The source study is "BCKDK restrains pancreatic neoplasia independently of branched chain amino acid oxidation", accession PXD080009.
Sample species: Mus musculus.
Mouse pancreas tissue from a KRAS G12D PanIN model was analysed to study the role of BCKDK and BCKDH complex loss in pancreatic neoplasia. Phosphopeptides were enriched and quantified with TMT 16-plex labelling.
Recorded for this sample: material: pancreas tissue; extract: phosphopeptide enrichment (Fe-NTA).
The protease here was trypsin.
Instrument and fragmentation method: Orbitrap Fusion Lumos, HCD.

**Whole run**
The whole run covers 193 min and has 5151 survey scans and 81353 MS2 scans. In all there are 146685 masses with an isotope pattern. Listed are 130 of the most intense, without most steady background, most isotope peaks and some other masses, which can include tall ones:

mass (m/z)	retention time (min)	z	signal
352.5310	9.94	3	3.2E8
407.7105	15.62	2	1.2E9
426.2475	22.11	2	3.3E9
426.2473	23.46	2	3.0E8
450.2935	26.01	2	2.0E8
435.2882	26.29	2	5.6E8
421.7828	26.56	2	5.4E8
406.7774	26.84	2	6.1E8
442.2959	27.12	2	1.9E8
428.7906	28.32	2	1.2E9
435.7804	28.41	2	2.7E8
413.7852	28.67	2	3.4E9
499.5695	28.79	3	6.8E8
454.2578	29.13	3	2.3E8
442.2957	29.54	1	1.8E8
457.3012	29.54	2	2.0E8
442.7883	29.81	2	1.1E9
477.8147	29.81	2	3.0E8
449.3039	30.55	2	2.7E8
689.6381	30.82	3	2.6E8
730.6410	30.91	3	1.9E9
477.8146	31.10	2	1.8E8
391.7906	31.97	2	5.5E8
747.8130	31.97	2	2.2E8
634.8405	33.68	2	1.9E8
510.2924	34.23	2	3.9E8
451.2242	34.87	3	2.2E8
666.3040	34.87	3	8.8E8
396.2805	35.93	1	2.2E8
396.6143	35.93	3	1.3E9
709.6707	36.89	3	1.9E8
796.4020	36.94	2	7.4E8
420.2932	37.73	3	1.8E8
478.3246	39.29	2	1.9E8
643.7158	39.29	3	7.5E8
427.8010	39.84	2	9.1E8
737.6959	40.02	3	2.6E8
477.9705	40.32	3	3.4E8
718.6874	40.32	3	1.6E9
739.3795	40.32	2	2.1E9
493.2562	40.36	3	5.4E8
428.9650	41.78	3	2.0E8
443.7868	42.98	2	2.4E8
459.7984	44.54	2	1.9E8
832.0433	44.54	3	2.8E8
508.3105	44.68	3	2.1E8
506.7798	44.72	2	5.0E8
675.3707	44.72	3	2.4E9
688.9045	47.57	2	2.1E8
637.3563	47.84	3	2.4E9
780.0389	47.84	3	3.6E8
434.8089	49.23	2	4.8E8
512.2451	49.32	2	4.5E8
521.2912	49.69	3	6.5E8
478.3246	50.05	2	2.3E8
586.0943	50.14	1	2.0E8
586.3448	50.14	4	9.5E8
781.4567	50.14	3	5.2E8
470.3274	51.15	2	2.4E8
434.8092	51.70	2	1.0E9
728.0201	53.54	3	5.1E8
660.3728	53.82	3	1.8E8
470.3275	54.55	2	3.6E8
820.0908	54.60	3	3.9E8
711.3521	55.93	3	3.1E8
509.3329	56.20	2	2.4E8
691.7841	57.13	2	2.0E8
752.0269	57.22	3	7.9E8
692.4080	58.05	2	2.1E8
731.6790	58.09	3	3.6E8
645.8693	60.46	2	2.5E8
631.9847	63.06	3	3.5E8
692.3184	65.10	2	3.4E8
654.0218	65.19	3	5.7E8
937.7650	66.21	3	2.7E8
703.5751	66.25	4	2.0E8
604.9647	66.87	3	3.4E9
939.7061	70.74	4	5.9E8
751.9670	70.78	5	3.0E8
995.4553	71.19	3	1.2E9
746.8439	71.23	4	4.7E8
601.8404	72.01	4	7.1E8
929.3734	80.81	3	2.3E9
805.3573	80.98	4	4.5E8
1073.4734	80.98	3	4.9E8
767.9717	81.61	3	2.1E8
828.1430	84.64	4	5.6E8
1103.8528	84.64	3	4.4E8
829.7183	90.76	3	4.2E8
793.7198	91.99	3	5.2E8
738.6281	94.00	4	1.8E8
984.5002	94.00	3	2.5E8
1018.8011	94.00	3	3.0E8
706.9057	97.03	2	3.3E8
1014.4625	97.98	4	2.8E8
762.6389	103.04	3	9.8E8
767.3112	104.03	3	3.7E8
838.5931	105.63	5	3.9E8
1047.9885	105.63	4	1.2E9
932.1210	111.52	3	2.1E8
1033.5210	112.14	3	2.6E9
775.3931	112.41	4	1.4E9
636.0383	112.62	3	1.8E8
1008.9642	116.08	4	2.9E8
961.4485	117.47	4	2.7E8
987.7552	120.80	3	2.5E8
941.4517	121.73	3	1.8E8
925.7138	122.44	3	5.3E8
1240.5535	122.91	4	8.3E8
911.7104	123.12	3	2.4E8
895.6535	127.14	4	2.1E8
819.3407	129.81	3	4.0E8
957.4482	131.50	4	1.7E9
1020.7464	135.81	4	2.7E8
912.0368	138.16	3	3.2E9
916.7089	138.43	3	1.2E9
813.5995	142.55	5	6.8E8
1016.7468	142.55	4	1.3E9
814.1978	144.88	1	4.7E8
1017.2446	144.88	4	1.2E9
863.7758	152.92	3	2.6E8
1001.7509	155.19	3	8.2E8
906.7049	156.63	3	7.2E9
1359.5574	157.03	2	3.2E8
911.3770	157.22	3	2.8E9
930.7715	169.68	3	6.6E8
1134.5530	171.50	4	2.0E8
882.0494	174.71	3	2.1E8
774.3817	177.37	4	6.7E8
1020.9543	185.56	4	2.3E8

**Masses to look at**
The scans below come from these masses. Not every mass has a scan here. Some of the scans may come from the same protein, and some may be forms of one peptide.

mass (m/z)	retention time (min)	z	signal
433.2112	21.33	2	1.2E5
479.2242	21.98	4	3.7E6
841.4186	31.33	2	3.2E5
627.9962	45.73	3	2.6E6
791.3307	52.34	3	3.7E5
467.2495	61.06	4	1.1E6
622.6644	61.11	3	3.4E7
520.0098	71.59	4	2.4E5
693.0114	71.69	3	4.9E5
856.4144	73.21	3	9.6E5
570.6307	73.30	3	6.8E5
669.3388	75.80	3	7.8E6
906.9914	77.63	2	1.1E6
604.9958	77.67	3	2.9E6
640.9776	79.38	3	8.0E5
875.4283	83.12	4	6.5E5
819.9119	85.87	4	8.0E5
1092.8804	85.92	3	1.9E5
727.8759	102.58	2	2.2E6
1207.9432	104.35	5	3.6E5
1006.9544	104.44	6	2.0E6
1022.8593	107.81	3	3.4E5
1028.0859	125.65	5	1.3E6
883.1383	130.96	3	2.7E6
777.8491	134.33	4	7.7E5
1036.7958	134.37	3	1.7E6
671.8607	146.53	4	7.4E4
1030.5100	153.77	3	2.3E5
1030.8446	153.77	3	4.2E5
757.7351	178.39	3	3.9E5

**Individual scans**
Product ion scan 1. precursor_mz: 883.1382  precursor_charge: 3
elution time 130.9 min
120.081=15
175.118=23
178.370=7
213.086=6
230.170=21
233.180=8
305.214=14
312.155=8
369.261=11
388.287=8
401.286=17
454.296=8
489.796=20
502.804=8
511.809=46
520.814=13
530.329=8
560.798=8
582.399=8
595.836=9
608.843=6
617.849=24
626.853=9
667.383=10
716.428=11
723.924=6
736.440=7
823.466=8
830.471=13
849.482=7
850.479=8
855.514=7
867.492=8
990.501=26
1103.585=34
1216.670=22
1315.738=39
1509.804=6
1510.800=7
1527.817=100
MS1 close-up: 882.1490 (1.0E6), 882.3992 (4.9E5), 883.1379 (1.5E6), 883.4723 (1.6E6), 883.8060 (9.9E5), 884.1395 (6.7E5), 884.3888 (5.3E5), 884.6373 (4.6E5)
Interpretation: [+304.2071]-K[+304.2071]TS[+79.9663]DPDVILC[+57.0215]NSVELIR
P(correct): 0.70
Close rivals: [+304.2071]-K[+304.2071]T[+79.9663]SDPDVILC[+57.0215]NSVELIR (0.25)
The site of the modification is ambiguous.
Protein: Probable RNA polymerase II nuclear localization protein SLC7A6OS (Slc7a6os, Q7TPE5)
Fragment annotation, taking the likeliest candidate:
175.118: y1
213.086: DP internal
305.214: whole tag
312.155: PDV internal
369.261: b1(2+)
401.286: y3
454.296: b3-98(2+)
511.809: b4-98(2+)
530.329: y4
560.798: b4(2+)
608.843: y10(2+)
617.849: b6-98(2+)
667.383: b7-98(2+)
716.428: y6
723.924: b8-98(2+)
830.471: y7
850.479: precursor-98(3+)
990.501: y8
1103.585: y9
1216.670: y10
1315.738: y11
1509.804: y13-18
1510.800: y13-17
1527.817: y13

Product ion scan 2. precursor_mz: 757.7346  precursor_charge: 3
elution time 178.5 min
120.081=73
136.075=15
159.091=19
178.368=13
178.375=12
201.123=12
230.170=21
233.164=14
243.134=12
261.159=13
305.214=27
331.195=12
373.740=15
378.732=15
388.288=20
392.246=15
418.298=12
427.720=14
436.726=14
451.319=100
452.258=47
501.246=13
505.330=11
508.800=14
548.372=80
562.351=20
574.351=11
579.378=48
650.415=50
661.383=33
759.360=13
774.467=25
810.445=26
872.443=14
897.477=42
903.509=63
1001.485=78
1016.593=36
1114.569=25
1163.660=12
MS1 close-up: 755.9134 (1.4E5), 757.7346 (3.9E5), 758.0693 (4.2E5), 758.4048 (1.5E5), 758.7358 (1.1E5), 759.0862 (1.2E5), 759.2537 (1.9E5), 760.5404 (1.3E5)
Interpretation: [+304.2071]-SLS[+79.9663]SLELFLSC[+57.0215]AQK[+304.2071]
P(correct): 0.85
Close rivals: [+304.2071]-SLSS[+79.9663]LELFLSC[+57.0215]AQK[+304.2071] (0.10)
The site of the modification is ambiguous.
Protein: Coiled-coil domain-containing protein 91 (Ccdc91, Q9D8L5)
Fragment annotation, taking the likeliest candidate:
120.081: imm(F)
201.123: SL internal
233.164: LF-28 internal
243.134: LE internal
261.159: LF internal
305.214: whole tag
392.246: b1
451.319: y1
505.330: b2
562.351: y2-17
574.351: b3-98
579.378: y2
650.415: y3
661.383: b4-98
759.360: b4
774.467: b5-98
810.445: y4
872.443: b5
897.477: y5
903.509: b6-98
1001.485: b6
1016.593: b7-98
1114.569: b7
1163.660: b8-98

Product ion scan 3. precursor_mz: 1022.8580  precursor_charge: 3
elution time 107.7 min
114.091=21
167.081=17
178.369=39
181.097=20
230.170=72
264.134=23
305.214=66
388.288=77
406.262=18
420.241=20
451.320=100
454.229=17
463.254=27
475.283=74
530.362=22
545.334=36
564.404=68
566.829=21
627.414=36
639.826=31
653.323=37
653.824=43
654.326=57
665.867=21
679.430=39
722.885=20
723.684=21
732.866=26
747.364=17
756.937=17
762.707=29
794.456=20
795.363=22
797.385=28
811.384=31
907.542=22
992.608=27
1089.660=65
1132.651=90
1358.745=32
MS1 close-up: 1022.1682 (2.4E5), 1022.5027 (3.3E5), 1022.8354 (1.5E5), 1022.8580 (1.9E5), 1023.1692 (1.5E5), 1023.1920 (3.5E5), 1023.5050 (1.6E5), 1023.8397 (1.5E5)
Interpretation: [+304.2071]-TS[+79.9663]PLK[+304.2071]DNPS[+79.9663]PEPQLDDIK[+304.2071]
P(correct): 0.99
Close rivals: n/a
Protein: ELL-associated factor 1 (Eaf1, Q9D4C5)
Fragment annotation:
305.214: whole tag
406.262: b1
451.320: y1
454.229: PQLD internal
475.283: b2-98
564.404: y2
566.829: y7(2+)
665.867: b6(2+)
679.430: y3
722.885: b7(2+)
794.456: y4
907.542: y5
1132.651: y7
1358.745: y9

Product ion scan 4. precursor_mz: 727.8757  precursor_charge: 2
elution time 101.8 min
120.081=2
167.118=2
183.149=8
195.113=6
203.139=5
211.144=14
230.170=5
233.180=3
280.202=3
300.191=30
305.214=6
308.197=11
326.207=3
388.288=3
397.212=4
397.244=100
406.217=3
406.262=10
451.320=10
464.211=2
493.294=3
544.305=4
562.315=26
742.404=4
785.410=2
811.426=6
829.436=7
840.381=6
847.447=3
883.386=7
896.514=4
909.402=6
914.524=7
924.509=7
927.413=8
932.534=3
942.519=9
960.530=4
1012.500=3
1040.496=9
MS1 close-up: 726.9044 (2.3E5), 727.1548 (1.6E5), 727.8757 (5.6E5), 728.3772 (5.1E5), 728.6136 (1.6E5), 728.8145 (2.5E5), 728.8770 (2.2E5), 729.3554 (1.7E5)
Interpretation: [+304.2071]-TSS[+79.9663]PTSLPPLA
P(correct): 0.98
Close rivals: n/a
Protein: Eukaryotic translation initiation factor 4 gamma 3 (Eif4g3, Q80XI3)
Fragment annotation:
167.118: PP-28 internal
183.149: LP-28 internal
195.113: PP internal
203.139: y2
211.144: LP internal
300.191: y3
305.214: whole tag
308.197: LPP internal
397.244: y4
406.262: b1
493.294: b2
562.315: b3-98
840.381: b5-18
847.447: b6-98
927.413: b6-18
960.530: b7-98
1040.496: b7-18

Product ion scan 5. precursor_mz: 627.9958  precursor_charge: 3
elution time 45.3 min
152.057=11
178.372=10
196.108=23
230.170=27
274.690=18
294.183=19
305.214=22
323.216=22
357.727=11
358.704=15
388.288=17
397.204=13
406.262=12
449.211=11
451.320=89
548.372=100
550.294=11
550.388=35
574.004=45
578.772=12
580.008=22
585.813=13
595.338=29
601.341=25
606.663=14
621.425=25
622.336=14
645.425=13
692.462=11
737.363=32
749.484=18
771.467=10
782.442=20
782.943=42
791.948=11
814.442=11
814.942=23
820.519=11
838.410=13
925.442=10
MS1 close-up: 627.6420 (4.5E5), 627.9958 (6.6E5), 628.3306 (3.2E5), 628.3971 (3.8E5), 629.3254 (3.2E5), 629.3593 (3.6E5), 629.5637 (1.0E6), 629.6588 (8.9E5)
Interpretation: [+304.2071]-RGS[+79.9663]ETM[+15.9949]AGAAVK[+304.2071]
P(correct): 0.99
Close rivals: n/a
Protein: NAD(P)H-hydrate epimerase (Naxe, Q8K4Z3)
Fragment annotation:
294.183: b3-98(2+)
305.214: whole tag
358.704: b4-98(2+)
449.211: b5-18(2+)
451.320: y1
550.388: y2
595.338: precursor-98(3+)
606.663: precursor-64(3+)
621.425: y3
692.462: y4
749.484: y5
820.519: y6

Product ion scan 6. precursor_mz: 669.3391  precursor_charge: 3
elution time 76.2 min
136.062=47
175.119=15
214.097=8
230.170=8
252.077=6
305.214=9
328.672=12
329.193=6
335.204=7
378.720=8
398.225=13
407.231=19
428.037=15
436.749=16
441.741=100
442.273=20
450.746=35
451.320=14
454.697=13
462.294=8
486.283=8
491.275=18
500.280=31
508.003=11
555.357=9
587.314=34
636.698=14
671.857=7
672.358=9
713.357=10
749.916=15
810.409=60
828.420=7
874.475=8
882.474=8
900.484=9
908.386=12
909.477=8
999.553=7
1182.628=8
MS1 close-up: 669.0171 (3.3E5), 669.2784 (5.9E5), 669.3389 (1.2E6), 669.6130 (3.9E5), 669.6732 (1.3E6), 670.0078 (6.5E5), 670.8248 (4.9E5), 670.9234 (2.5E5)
Interpretation: [+304.2071]-HLGGSGSVVPGS[+79.9663]PSLDR
P(correct): 0.98
Close rivals: n/a
Protein: Tensin-1 (Tns1, E9Q0S6)
Fragment annotation:
175.119: y1
305.214: whole tag
328.672: y6-98(2+)
335.204: b4(2+)
378.720: b5(2+)
398.225: b6-18(2+)
407.231: b6(2+)
441.741: b7-18(2+)
442.273: b1
450.746: b7(2+)
454.697: y8(2+)
491.275: b8-18(2+)
500.280: b8(2+)
555.357: b2
587.314: y5
713.357: y7-98
810.409: y8-98
882.474: b7-18
900.484: b7
908.386: y8
909.477: y9-98
999.553: b8

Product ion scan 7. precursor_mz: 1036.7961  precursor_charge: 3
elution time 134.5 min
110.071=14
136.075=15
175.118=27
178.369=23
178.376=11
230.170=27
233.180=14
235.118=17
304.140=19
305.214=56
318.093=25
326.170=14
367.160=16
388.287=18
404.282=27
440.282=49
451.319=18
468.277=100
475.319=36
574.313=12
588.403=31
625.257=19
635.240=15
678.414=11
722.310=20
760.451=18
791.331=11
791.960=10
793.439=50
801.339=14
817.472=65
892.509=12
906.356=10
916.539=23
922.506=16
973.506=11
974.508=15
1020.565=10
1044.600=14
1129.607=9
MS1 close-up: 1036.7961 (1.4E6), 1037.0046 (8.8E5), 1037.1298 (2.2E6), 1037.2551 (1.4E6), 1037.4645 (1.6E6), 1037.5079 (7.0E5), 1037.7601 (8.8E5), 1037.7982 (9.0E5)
Interpretation: [+304.2071]-YPLDVQK[+304.2071]EFDYDS[+79.9663]PHGLDS[+79.9663]D
P(correct): 0.80
Close rivals: [+304.2071]-YPLDVQK[+304.2071]EFDY[+79.9663]DSPHGLDS[+79.9663]D (0.10)
The site of the modification is ambiguous.
Protein: Probable RNA polymerase II nuclear localization protein SLC7A6OS (Slc7a6os, Q7TPE5)
Fragment annotation, taking the likeliest candidate:
110.071: imm(H)
136.075: imm(Y)
305.214: whole tag
318.093: y3-98
326.170: PLD internal
440.282: a1
468.277: b1
625.257: y6-98
678.414: b3
722.310: y7-98
793.439: b4
892.509: b5
922.506: b10(2+)
1020.565: b6

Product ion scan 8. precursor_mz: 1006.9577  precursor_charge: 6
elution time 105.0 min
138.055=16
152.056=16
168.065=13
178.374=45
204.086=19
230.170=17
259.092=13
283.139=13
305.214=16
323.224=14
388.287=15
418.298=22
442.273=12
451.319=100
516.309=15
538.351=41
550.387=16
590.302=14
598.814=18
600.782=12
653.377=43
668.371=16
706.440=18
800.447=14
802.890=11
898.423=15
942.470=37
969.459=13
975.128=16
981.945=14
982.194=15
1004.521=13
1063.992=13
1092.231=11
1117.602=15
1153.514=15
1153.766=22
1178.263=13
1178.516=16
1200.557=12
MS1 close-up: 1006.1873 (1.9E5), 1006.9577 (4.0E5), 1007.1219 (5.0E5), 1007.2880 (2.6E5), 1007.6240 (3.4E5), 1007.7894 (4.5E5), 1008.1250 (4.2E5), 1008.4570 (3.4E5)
Interpretation: [+304.2071]-HQWGEEEPNSQMEK[+304.2071]DHNS[+79.9663]EDEDEDK[+304.2071]YADDIDMPGQNFDSK[+304.2071] with an M+1 precursor
P(correct): 0.30
Close rivals: [+304.2071]-HQWGEEEPNS[+79.9663]QMEK[+304.2071]DHNSEDEDEDK[+304.2071]YADDIDMPGQNFDSK[+304.2071] with an M+1 precursor (0.25)
The site of the modification is ambiguous.
Protein: Pre-mRNA-splicing factor SLU7 (Slu7, Q8BHJ9), if the peptide is right
Fragment annotation, taking the likeliest candidate:
283.139: PGQ internal
305.214: whole tag
442.273: b1
451.319: y1
538.351: y2
590.302: y8-17(2+)
598.814: y8(2+)
600.782: b7(2+)
653.377: y3
800.447: y4
942.470: b5
1200.557: b7

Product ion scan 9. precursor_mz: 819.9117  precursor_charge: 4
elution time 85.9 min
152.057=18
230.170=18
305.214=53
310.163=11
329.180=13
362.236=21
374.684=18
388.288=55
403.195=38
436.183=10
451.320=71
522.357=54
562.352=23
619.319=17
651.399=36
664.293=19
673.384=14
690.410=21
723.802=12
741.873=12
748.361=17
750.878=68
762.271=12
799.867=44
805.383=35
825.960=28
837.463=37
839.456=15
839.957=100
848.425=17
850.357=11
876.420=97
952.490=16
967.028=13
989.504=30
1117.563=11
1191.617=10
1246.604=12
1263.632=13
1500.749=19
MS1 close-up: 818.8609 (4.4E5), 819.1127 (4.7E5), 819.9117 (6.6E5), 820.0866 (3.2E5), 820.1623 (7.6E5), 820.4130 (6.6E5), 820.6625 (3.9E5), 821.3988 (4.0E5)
Interpretation: [+304.2071]-GPC[+57.0215]EGAIQEK[+304.2071]PPDGS[+79.9663]LDGEEAK[+304.2071]
P(correct): 0.99
Close rivals: n/a
Protein: Chloride intracellular channel protein 6 (Clic6, Q8BHB9)
Fragment annotation:
305.214: whole tag
362.236: b1
451.320: y1
522.357: y2
562.352: EK[+304.2071] internal
619.319: b3
651.399: y3
690.410: QEK[+304.2071] internal
748.361: b4
750.878: y12-98(2+)
799.867: y12(2+)
805.383: b5
837.463: y5
839.957: b10(2+)
848.425: a6
876.420: b6
952.490: y6
967.028: y13-98(2+)
989.504: b7
1117.563: b8
1191.617: y9-98
1246.604: b9
1500.749: y12-98

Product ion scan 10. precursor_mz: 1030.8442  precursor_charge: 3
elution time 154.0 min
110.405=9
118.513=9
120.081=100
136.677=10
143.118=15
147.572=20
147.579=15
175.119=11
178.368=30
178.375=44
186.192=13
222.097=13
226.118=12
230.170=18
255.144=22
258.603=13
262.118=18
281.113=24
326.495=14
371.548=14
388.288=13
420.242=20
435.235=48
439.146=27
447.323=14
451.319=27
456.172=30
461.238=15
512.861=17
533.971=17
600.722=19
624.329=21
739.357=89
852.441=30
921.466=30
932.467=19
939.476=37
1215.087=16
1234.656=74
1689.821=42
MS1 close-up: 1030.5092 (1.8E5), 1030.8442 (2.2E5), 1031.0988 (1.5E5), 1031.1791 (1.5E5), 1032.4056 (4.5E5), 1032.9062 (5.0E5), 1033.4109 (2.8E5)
Interpretation: [+304.2071]-DFGDLSFTNVPQDDPYNNLVVYPR with an M+1 precursor
P(correct): 0.90
Close rivals: n/a
Protein: Arginase-2, mitochondrial (Arg2, O08691)
Fragment annotation:
120.081: imm(F)
175.119: y1
226.118: PQ internal
255.144: y2-17
420.242: b1
435.235: y3
456.172: PQDD internal
624.329: b3
739.357: b4
852.441: b5
921.466: b6-18
939.476: b6
1234.656: y10
1689.821: y14

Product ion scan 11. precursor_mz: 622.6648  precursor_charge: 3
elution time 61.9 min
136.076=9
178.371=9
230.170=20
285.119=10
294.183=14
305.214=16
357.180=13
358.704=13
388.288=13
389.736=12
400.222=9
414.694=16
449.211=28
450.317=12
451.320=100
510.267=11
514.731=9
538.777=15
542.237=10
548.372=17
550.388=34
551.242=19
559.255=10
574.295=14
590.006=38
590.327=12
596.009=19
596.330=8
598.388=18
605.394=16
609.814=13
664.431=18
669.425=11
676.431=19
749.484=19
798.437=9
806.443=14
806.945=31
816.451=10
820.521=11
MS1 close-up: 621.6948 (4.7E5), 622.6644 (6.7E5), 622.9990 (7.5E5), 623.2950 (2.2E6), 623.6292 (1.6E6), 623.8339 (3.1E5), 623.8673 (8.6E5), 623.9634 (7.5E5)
Against scan 5, this peptide measures about 15.99 Da lighter. Shared peaks include that scan's y1, y2, y5 and y6.
Interpretation: [+304.2071]-RGS[+79.9663]ETMAGAAVK[+304.2071]
P(correct): 0.99
Close rivals: n/a
Protein: NAD(P)H-hydrate epimerase (Naxe, Q8K4Z3)
Fragment annotation:
294.183: b3-98(2+)
305.214: whole tag
358.704: b4-98(2+)
449.211: b5-18(2+)
451.320: y1
510.267: b7-98(2+)
514.731: b6-18(2+)
538.777: b8-98(2+)
550.388: y2
559.255: b7(2+)
574.295: b9-98(2+)
590.006: precursor-98(3+)
609.814: b10-98(2+)
749.484: y5
820.521: y6

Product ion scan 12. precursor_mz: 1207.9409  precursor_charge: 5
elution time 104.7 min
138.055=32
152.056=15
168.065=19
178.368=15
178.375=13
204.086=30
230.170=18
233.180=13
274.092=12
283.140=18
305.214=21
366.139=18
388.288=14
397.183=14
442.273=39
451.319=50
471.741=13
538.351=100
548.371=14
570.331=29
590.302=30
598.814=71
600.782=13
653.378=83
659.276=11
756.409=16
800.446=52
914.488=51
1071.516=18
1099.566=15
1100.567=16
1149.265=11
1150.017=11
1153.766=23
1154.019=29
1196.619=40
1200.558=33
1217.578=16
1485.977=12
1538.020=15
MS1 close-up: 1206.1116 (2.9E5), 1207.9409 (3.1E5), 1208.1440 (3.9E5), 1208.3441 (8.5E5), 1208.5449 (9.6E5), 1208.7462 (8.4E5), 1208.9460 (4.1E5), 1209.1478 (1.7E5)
Interpretation: [+304.2071]-HQWGEEEPNSQMEK[+304.2071]DHNS[+79.9663]EDEDEDK[+304.2071]YADDIDMPGQNFDSK[+304.2071]
P(correct): 0.75
Close rivals: [+304.2071]-HQWGEEEPNS[+79.9663]QMEK[+304.2071]DHNSEDEDEDK[+304.2071]YADDIDMPGQNFDSK[+304.2071] (0.15)
The site of the modification is ambiguous.
Protein: Pre-mRNA-splicing factor SLU7 (Slu7, Q8BHJ9)
Fragment annotation, taking the likeliest candidate:
283.140: PGQ internal
305.214: whole tag
397.183: PGQN internal
442.273: b1
451.319: y1
471.741: b5(2+)
538.351: y2
570.331: b2
590.302: y8-17(2+)
598.814: y8(2+)
600.782: b7(2+)
653.378: y3
659.276: PGQNFD internal
756.409: b3
800.446: y4
914.488: y5
1071.516: b6
1099.566: y7
1100.567: y7+i
1196.619: y8
1200.558: b7
1217.578: b15(2+)

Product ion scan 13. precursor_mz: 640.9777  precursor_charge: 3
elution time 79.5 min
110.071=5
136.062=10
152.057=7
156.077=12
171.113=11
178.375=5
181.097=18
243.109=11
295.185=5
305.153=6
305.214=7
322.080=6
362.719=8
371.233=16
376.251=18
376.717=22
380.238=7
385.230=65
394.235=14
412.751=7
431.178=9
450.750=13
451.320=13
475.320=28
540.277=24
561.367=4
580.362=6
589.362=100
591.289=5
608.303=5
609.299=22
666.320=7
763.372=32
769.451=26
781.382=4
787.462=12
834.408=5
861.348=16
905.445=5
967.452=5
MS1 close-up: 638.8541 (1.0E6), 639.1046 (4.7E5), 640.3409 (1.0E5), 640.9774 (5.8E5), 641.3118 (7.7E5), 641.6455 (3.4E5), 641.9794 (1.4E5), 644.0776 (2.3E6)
Interpretation: [+304.2071]-AVNPTMAAPGS[+79.9663]PSLSH
P(correct): 0.98
Close rivals: n/a
Protein: Tensin-1 (Tns1, E9Q0S6)
Fragment annotation:
110.071: imm(H)
156.077: y1
243.109: y2
305.153: y6-98(2+)
305.214: whole tag
322.080: PGS[+79.9663] internal
376.251: b1
431.178: y8(2+)
475.320: b2
540.277: y5
561.367: a3
589.362: b3
609.299: y6-98
666.320: y7-98
763.372: y8-98
769.451: b5-18
787.462: b5
834.408: y9-98
861.348: y8
905.445: y10-98

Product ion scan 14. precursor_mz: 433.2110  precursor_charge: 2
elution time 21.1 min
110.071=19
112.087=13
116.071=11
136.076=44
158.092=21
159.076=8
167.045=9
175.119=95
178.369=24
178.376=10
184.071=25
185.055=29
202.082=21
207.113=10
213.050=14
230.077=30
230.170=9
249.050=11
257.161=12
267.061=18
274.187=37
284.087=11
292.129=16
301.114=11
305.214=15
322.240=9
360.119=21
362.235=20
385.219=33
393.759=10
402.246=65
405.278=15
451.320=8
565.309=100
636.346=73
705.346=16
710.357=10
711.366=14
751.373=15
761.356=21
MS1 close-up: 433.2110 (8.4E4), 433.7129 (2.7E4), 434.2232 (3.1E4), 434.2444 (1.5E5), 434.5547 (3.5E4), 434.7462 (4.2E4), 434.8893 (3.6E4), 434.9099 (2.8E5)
Interpretation: none found

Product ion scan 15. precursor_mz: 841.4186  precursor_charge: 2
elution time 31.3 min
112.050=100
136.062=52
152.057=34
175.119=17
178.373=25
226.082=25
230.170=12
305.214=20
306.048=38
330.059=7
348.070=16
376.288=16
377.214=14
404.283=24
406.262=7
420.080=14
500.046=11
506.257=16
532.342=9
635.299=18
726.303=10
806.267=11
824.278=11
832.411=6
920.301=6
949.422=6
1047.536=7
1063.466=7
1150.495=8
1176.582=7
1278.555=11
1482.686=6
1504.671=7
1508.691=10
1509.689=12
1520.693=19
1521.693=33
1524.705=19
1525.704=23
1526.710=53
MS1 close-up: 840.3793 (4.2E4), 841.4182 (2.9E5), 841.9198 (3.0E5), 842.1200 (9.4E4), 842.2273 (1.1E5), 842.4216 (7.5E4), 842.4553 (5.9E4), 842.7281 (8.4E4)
Interpretation: [+304.2071]-VQSNQGEEETTR
P(correct): 0.99
Close rivals: n/a
Protein: Thioredoxin-like protein 1 (Txnl1, Q8CDN6)
Fragment annotation:
175.119: y1
305.214: whole tag
376.288: a1
377.214: y3
404.283: b1
506.257: y4
532.342: b2
635.299: y5
832.411: precursor-18(2+)
949.422: y8
1047.536: b7
1063.466: y9
1150.495: y10
1176.582: b8
1278.555: y11

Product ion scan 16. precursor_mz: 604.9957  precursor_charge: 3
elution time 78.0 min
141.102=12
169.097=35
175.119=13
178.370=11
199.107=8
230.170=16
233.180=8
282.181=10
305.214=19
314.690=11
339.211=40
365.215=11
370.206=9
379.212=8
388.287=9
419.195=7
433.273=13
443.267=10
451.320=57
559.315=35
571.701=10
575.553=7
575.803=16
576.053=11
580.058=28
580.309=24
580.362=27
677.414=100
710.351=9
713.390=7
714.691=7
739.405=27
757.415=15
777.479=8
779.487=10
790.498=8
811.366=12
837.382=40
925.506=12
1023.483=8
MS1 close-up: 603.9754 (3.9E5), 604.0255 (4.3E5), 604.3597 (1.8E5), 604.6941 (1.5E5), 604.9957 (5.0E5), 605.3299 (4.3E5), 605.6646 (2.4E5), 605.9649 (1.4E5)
Interpretation: [+304.2071]-QGS[+79.9663]PTPALPEK[+304.2071]
P(correct): 0.98
Close rivals: n/a
Protein: Tensin-1 (Tns1, E9Q0S6)
Fragment annotation:
141.102: PA-28 internal
169.097: PA internal
199.107: PT internal
282.181: PAL internal
305.214: whole tag
339.211: y3(2+)
433.273: b1
451.320: y1
559.315: b3-98
580.362: y2
677.414: y3
757.415: b5-98
790.498: y4
837.382: b5-18
925.506: b7-98
1023.483: b7

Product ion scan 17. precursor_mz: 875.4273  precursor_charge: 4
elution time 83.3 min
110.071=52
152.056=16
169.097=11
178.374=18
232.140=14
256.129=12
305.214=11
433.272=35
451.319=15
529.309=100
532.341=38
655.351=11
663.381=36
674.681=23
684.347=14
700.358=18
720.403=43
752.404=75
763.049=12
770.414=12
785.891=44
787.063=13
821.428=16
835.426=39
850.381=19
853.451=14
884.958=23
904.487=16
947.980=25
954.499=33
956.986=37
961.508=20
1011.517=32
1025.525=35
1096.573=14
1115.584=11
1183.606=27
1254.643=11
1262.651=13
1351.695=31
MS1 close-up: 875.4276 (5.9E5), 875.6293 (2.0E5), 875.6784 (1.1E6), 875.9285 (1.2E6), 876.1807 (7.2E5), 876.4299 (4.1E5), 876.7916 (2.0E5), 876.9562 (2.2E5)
Interpretation: [+304.2071]-QVMGPSGPGFHGNVVSGHPASAATTPGS[+79.9663]PSLGR
P(correct): 0.99
Close rivals: n/a
Protein: Tensin-1 (Tns1, E9Q0S6)
Fragment annotation:
110.071: imm(H)
169.097: PA internal
232.140: y2
256.129: PAS internal
305.214: whole tag
433.272: b1
529.309: y5
532.341: b2
655.351: y7-98
663.381: b3
700.358: b11(2+)
720.403: b4
752.404: y8-98
785.891: b13(2+)
835.426: b14(2+)
850.381: y8
853.451: y9-98
884.958: b15(2+)
904.487: b6
947.980: b17-18(2+)
954.499: y10-98
956.986: b17(2+)
961.508: b7
1096.573: y12-98
1115.584: b9
1183.606: y13-98
1254.643: y14-98
1262.651: b10
1351.695: y15-98

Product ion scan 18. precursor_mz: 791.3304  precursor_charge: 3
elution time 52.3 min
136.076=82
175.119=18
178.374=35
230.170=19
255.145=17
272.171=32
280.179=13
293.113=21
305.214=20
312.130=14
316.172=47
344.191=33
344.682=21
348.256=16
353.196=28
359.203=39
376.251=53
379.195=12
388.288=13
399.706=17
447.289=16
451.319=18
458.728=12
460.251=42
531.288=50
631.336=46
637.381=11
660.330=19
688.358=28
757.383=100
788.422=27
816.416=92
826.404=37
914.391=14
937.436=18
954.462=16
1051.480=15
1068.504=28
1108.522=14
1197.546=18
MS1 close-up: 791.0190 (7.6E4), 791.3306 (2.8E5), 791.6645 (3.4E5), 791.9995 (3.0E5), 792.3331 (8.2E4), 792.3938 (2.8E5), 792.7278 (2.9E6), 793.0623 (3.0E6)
Interpretation: [+304.2071]-AAS[+79.9663]DGQYENQS[+79.9663]PEATSPR
P(correct): 0.99
Close rivals: n/a
Protein: Tensin-1 (Tns1, E9Q0S6)
Fragment annotation:
136.076: imm(Y)
175.119: y1
255.145: y2-17
272.171: y2
293.113: YE internal
305.214: whole tag
348.256: a1
359.203: y3
376.251: b1
379.195: y7(2+)
447.289: b2
460.251: y4
531.288: y5
631.336: b4-98
660.330: y6
688.358: b5-98
757.383: y7
816.416: b6-98
826.404: y8-98
914.391: b6
954.462: y9-98
1068.504: y10-98
1108.522: b8-98
1197.546: y11-98

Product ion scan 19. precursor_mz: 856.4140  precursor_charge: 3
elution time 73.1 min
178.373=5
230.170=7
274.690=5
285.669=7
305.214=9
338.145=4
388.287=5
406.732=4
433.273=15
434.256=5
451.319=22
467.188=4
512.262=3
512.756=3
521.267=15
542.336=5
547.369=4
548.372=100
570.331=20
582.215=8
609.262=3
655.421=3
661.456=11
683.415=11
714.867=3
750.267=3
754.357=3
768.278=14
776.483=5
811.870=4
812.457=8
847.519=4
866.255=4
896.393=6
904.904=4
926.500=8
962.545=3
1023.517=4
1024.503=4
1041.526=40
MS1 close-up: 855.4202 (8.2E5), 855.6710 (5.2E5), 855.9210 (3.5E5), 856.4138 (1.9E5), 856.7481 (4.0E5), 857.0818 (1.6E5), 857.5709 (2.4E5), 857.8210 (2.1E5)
Interpretation: [+304.2071]-QHLENDPGS[+79.9663]NEDADIPK[+304.2071]
P(correct): 0.99
Close rivals: n/a
Protein: Thioredoxin-like protein 1 (Txnl1, Q8CDN6)
Fragment annotation:
274.690: y2(2+)
285.669: b2(2+)
305.214: whole tag
406.732: b4(2+)
433.273: b1
451.319: y1
512.262: b6-18(2+)
512.756: b6-17(2+)
521.267: b6(2+)
542.336: a2
548.372: y2
570.331: b2
655.421: a3
661.456: y3
683.415: b3
714.867: y11-98(2+)
754.357: b11-98(2+)
776.483: y4
811.870: b12-98(2+)
812.457: b4
847.519: y5
904.904: b14-98(2+)
926.500: b5
962.545: y6
1023.517: b6-18
1024.503: b6-17
1041.526: b6

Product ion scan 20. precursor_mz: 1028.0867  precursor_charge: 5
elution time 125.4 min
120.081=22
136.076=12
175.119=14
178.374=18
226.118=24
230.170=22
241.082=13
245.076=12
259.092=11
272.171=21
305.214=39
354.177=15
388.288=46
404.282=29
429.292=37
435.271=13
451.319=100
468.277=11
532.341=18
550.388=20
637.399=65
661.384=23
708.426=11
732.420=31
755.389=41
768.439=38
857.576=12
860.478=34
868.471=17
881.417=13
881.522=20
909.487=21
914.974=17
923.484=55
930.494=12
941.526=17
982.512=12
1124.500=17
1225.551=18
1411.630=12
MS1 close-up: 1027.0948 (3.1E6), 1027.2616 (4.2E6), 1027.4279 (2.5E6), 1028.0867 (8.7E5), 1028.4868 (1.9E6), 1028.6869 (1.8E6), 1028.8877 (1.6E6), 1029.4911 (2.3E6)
Interpretation: [+304.2071]-YGTELNQGDMK[+304.2071]PPSYDSDEGNETEVQPQQNS[+79.9663]QLMWK[+304.2071]
P(correct): 0.40
Close rivals: [+304.2071]-YGTELNQGDMK[+304.2071]PPSYDS[+79.9663]DEGNETEVQPQQNSQLMWK[+304.2071] (0.15); [+304.2071]-YGTELNQGDMK[+304.2071]PPS[+79.9663]YDSDEGNETEVQPQQNSQLMWK[+304.2071] (0.15); [+304.2071]-YGTELNQGDMK[+304.2071]PPSYDSDEGNET[+79.9663]EVQPQQNSQLMWK[+304.2071] (0.05)
The site of the modification is ambiguous.
Protein: Striatin (Strn, O55106)
Fragment annotation, taking the likeliest candidate:
136.076: imm(Y)
305.214: whole tag
354.177: QPQ internal
451.319: y1
468.277: b1
637.399: y2
755.389: b4
768.439: y3
868.471: b5
881.522: y4
914.974: b11-17(2+)
923.484: b11(2+)
982.512: b6

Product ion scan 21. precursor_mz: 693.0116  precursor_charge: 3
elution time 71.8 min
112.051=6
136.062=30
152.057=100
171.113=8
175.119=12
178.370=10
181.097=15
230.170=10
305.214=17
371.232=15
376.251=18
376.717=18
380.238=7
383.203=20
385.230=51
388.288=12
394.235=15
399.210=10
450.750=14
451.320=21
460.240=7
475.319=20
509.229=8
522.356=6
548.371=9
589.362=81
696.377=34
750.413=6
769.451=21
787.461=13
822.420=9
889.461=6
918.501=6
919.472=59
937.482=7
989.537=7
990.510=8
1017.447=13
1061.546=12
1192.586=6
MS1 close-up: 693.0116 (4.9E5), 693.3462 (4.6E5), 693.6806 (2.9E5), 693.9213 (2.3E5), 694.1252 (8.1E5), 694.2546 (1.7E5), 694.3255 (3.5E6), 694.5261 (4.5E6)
Against scan 13, the neutral mass is about 156.10 Da heavier. Shared peaks include scan 13's b1, b2, b3 and b5. Shifted by that mass, divided by the ion's charge: that scan's y2 to 399.210 (y3 here), y5 to 696.377 (y6 here), y8 to 1017.447 (y9 here), y8(2+) to 509.229 (y9(2+) here).
Interpretation: [+304.2071]-AVNPTMAAPGS[+79.9663]PSLSHR
P(correct): 0.98
Close rivals: n/a
Protein: Tensin-1 (Tns1, E9Q0S6)
Fragment annotation:
175.119: y1
305.214: whole tag
376.251: b1
383.203: y7-98(2+)
399.210: y3
460.240: y9-98(2+)
475.319: b2
509.229: y9(2+)
589.362: b3
696.377: y6
769.451: b5-18
787.461: b5
822.420: y8-98
918.501: b6
919.472: y9-98
989.537: b7
990.510: y10-98
1017.447: y9
1061.546: y11-98
1192.586: y12-98

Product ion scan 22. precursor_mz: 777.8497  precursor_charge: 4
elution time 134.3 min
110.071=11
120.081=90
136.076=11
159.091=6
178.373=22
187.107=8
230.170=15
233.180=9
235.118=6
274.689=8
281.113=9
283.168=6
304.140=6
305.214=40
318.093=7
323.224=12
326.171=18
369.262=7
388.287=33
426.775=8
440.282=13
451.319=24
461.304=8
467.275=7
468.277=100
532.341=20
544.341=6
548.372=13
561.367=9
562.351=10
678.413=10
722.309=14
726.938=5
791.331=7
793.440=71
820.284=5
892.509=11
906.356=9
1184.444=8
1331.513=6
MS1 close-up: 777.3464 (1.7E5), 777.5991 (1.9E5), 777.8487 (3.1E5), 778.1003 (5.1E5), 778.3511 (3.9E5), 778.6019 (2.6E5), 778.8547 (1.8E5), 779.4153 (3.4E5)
Interpretation: [+304.2071]-YPLDVQK[+304.2071]EFDYDS[+79.9663]PHGLDS[+79.9663]D
P(correct): 0.80
Close rivals: [+304.2071]-YPLDVQK[+304.2071]EFDY[+79.9663]DSPHGLDS[+79.9663]D (0.10)
The site of the modification is ambiguous.
Protein: Probable RNA polymerase II nuclear localization protein SLC7A6OS (Slc7a6os, Q7TPE5)
Fragment annotation, taking the likeliest candidate:
110.071: imm(H)
120.081: imm(F)
136.076: imm(Y)
235.118: PH internal
305.214: whole tag
318.093: y3-98
326.171: PLD internal
440.282: a1
468.277: b1
544.341: K[+304.2071]E-18 internal
561.367: QK[+304.2071] internal
562.351: K[+304.2071]E internal
678.413: b3
722.309: y7-98
726.938: b7(2+)
793.440: b4
820.284: y7
892.509: b5

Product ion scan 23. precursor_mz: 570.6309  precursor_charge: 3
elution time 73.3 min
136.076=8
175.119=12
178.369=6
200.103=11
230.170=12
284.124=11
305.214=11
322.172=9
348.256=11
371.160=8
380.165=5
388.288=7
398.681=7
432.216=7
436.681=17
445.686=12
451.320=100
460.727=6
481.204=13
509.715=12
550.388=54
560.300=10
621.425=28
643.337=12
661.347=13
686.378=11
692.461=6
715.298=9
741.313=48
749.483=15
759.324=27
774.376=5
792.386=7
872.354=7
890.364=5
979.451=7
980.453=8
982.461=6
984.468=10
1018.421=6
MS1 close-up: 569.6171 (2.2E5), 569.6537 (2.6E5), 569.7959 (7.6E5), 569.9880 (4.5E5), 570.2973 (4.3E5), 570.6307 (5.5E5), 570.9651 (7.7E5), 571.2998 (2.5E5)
Against scan 11, the neutral mass is about 156.10 Da lighter. Recurring here: that scan's y1, y2 and y5.
Interpretation: [+304.2071]-GS[+79.9663]ETMAGAAVK[+304.2071]
P(correct): 0.99
Close rivals: n/a
Protein: NAD(P)H-hydrate epimerase (Naxe, Q8K4Z3)
Fragment annotation:
200.103: AGA internal
305.214: whole tag
451.320: y1
550.388: y2
560.300: b3-98
621.425: y3
661.347: b4-98
692.461: y4
741.313: b4-18
749.483: y5
759.324: b4
792.386: b5-98
872.354: b5-18
890.364: b5
1018.421: b7

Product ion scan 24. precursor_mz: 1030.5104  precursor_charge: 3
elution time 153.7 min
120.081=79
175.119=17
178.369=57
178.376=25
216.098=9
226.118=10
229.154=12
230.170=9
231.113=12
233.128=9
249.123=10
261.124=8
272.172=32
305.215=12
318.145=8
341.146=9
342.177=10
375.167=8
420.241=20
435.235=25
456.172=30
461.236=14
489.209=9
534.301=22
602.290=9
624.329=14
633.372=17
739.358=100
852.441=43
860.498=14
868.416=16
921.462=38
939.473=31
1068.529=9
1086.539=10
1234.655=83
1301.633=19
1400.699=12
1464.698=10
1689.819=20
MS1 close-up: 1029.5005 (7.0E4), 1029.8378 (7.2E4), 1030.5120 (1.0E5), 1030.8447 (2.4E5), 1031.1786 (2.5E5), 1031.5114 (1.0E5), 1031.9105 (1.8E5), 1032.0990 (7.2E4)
Interpretation: [+304.2071]-DFGDLSFTNVPQDDPYNNLVVYPR
P(correct): 0.99
Close rivals: n/a
Protein: Arginase-2, mitochondrial (Arg2, O08691)
Fragment annotation:
120.081: imm(F)
175.119: y1
216.098: TN internal
226.118: PQ internal
231.113: FT-18 internal
233.128: PY-28 internal
249.123: FT internal
261.124: PY internal
272.172: y2
305.215: whole tag
341.146: PQD internal
342.177: NNL internal
375.167: PYN internal
420.241: b1
435.235: y3
456.172: PQDD internal
489.209: PYNN internal
534.301: y4
602.290: PYNNL internal
624.329: b3
633.372: y5
739.358: b4
852.441: b5
860.498: y7
921.462: b6-18
939.473: b6
1068.529: b7-18
1086.539: b7
1234.655: y10
1301.633: b9
1400.699: b10
1464.698: y12
1689.819: y14

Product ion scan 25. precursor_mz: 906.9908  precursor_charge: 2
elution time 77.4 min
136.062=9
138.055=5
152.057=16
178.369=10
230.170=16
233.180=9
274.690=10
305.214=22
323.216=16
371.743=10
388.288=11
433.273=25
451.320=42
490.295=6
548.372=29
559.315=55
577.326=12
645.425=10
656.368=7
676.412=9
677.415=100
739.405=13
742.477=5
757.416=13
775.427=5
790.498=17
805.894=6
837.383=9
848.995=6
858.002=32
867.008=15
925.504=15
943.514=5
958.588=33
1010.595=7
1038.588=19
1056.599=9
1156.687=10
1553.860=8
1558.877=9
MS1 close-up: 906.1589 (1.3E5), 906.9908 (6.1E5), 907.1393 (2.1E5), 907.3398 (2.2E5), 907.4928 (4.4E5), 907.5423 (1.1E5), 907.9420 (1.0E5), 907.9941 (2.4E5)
The same neutral mass as scan 16, at another charge. Shared peaks include that scan's b1, y1, y3 and y4.
Interpretation: [+304.2071]-QGS[+79.9663]PTPALPEK[+304.2071]
P(correct): 0.95
Close rivals: n/a
Protein: Tensin-1 (Tns1, E9Q0S6)
Fragment annotation:
305.214: whole tag
433.273: b1
451.320: y1
490.295: b2
559.315: b3-98
656.368: b4-98
677.415: y3
757.416: b5-98
790.498: y4
837.383: b5-18
858.002: precursor-98(2+)
925.504: b7-98
958.588: y6
1038.588: b8-98
1156.687: y8

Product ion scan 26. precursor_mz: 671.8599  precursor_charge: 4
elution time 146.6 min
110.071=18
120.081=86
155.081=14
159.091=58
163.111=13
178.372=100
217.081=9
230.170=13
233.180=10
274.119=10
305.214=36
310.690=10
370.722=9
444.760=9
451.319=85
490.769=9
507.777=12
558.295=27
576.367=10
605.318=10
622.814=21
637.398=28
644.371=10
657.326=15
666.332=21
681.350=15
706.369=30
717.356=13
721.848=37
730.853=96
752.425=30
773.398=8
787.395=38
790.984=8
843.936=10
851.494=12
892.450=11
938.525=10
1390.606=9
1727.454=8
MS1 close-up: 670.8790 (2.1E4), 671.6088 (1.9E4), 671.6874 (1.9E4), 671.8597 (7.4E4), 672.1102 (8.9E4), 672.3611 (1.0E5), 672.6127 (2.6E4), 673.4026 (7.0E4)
Interpretation: [+304.2071]-AVTHVGMDESEIIFVDWK[+304.2071]
P(correct): 0.99
Close rivals: n/a
Protein: Alpha-1-acid glycoprotein 2 (Orm2, P07361) (or a close relative)
Fragment annotation:
110.071: imm(H)
120.081: imm(F)
159.091: imm(W)
217.081: ES internal
305.214: whole tag
310.690: y2-17(2+)
451.319: y1
558.295: b8(2+)
576.367: b3
622.814: b9(2+)
637.398: y2
657.326: b10-18(2+)
666.332: b10(2+)
721.848: b11-18(2+)
730.853: b11(2+)
752.425: y3
787.395: b12(2+)
843.936: b13(2+)
851.494: y4

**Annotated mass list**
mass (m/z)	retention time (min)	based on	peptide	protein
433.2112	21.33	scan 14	unknown	-
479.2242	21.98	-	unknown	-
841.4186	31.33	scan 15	[+304.2071]-VQSNQGEEETTR	Txnl1
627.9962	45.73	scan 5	[+304.2071]-RGS[+79.9663]ETM[+15.9949]AGAAVK[+304.2071]	Naxe
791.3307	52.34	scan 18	[+304.2071]-AAS[+79.9663]DGQYENQS[+79.9663]PEATSPR	Tns1
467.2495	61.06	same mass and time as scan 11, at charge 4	[+304.2071]-RGS[+79.9663]ETMAGAAVK[+304.2071]	Naxe
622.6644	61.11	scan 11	[+304.2071]-RGS[+79.9663]ETMAGAAVK[+304.2071]	Naxe
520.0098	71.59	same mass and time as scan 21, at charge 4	[+304.2071]-AVNPTMAAPGS[+79.9663]PSLSHR	Tns1
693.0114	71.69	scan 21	[+304.2071]-AVNPTMAAPGS[+79.9663]PSLSHR	Tns1
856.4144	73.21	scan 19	[+304.2071]-QHLENDPGS[+79.9663]NEDADIPK[+304.2071]	Txnl1
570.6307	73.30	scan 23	[+304.2071]-GS[+79.9663]ETMAGAAVK[+304.2071]	Naxe
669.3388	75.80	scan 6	[+304.2071]-HLGGSGSVVPGS[+79.9663]PSLDR	Tns1
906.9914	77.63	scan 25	[+304.2071]-QGS[+79.9663]PTPALPEK[+304.2071]	Tns1
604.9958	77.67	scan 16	[+304.2071]-QGS[+79.9663]PTPALPEK[+304.2071]	Tns1
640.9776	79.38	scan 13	[+304.2071]-AVNPTMAAPGS[+79.9663]PSLSH	Tns1
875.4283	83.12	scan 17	[+304.2071]-QVMGPSGPGFHGNVVSGHPASAATTPGS[+79.9663]PSLGR	Tns1
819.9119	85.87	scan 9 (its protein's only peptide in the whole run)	[+304.2071]-GPC[+57.0215]EGAIQEK[+304.2071]PPDGS[+79.9663]LDGEEAK[+304.2071]	Clic6 (rests on one peptide)
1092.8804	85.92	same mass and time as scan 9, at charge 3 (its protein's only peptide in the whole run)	[+304.2071]-GPC[+57.0215]EGAIQEK[+304.2071]PPDGS[+79.9663]LDGEEAK[+304.2071]	Clic6 (rests on one peptide)
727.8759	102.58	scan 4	[+304.2071]-TSS[+79.9663]PTSLPPLA	Eif4g3
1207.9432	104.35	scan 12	[+304.2071]-HQWGEEEPNSQMEK[+304.2071]DHNS[+79.9663]EDEDEDK[+304.2071]YADDIDMPGQNFDSK[+304.2071] (site uncertain)	Slu7
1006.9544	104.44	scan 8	[+304.2071]-HQWGEEEPNSQMEK[+304.2071]DHNS[+79.9663]EDEDEDK[+304.2071]YADDIDMPGQNFDSK[+304.2071] with an M+1 precursor (only a guess)	Slu7, if the peptide is right
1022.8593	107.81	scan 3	[+304.2071]-TS[+79.9663]PLK[+304.2071]DNPS[+79.9663]PEPQLDDIK[+304.2071]	Eaf1
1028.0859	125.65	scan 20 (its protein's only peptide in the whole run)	[+304.2071]-YGTELNQGDMK[+304.2071]PPSYDSDEGNETEVQPQQNS[+79.9663]QLMWK[+304.2071] (site uncertain)	Strn (rests on one peptide)
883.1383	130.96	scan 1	[+304.2071]-K[+304.2071]TS[+79.9663]DPDVILC[+57.0215]NSVELIR (site uncertain)	Slc7a6os
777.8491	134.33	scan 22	[+304.2071]-YPLDVQK[+304.2071]EFDYDS[+79.9663]PHGLDS[+79.9663]D (site uncertain)	Slc7a6os
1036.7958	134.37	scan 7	[+304.2071]-YPLDVQK[+304.2071]EFDYDS[+79.9663]PHGLDS[+79.9663]D (site uncertain)	Slc7a6os
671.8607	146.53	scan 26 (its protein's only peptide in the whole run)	[+304.2071]-AVTHVGMDESEIIFVDWK[+304.2071]	Orm2 (or a close relative) (rests on one peptide)
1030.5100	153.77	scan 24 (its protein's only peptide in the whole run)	[+304.2071]-DFGDLSFTNVPQDDPYNNLVVYPR	Arg2 (rests on one peptide)
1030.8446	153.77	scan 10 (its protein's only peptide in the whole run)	[+304.2071]-DFGDLSFTNVPQDDPYNNLVVYPR with an M+1 precursor	Arg2 (rests on one peptide)
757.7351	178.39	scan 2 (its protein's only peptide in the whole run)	[+304.2071]-SLS[+79.9663]SLELFLSC[+57.0215]AQK[+304.2071] (site uncertain)	Ccdc91 (rests on one peptide)

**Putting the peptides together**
- Scans 1, 7 and 22: 2 peptides of Probable RNA polymerase II nuclear localization protein SLC7A6OS (Slc7a6os, Q7TPE5). These scans cover residues 154-170 and 287-306 of its 306 residues.
- Scans 5, 11 and 23: 2 peptides of NAD(P)H-hydrate epimerase (Naxe, Q8K4Z3). These scans cover residues 41-52 of its 282 residues.
- Scans 6, 13, 16, 17, 18, 21 and 25: 6 peptides of Tensin-1 (Tns1, E9Q0S6). These scans cover residues 1052-1069, 1353-1402, 1457-1473 and 1533-1543 of its 1888 residues.
- Scans 15 and 19: 2 peptides of Thioredoxin-like protein 1 (Txnl1, Q8CDN6). These scans cover residues 105-121 and 248-259 of its 289 residues.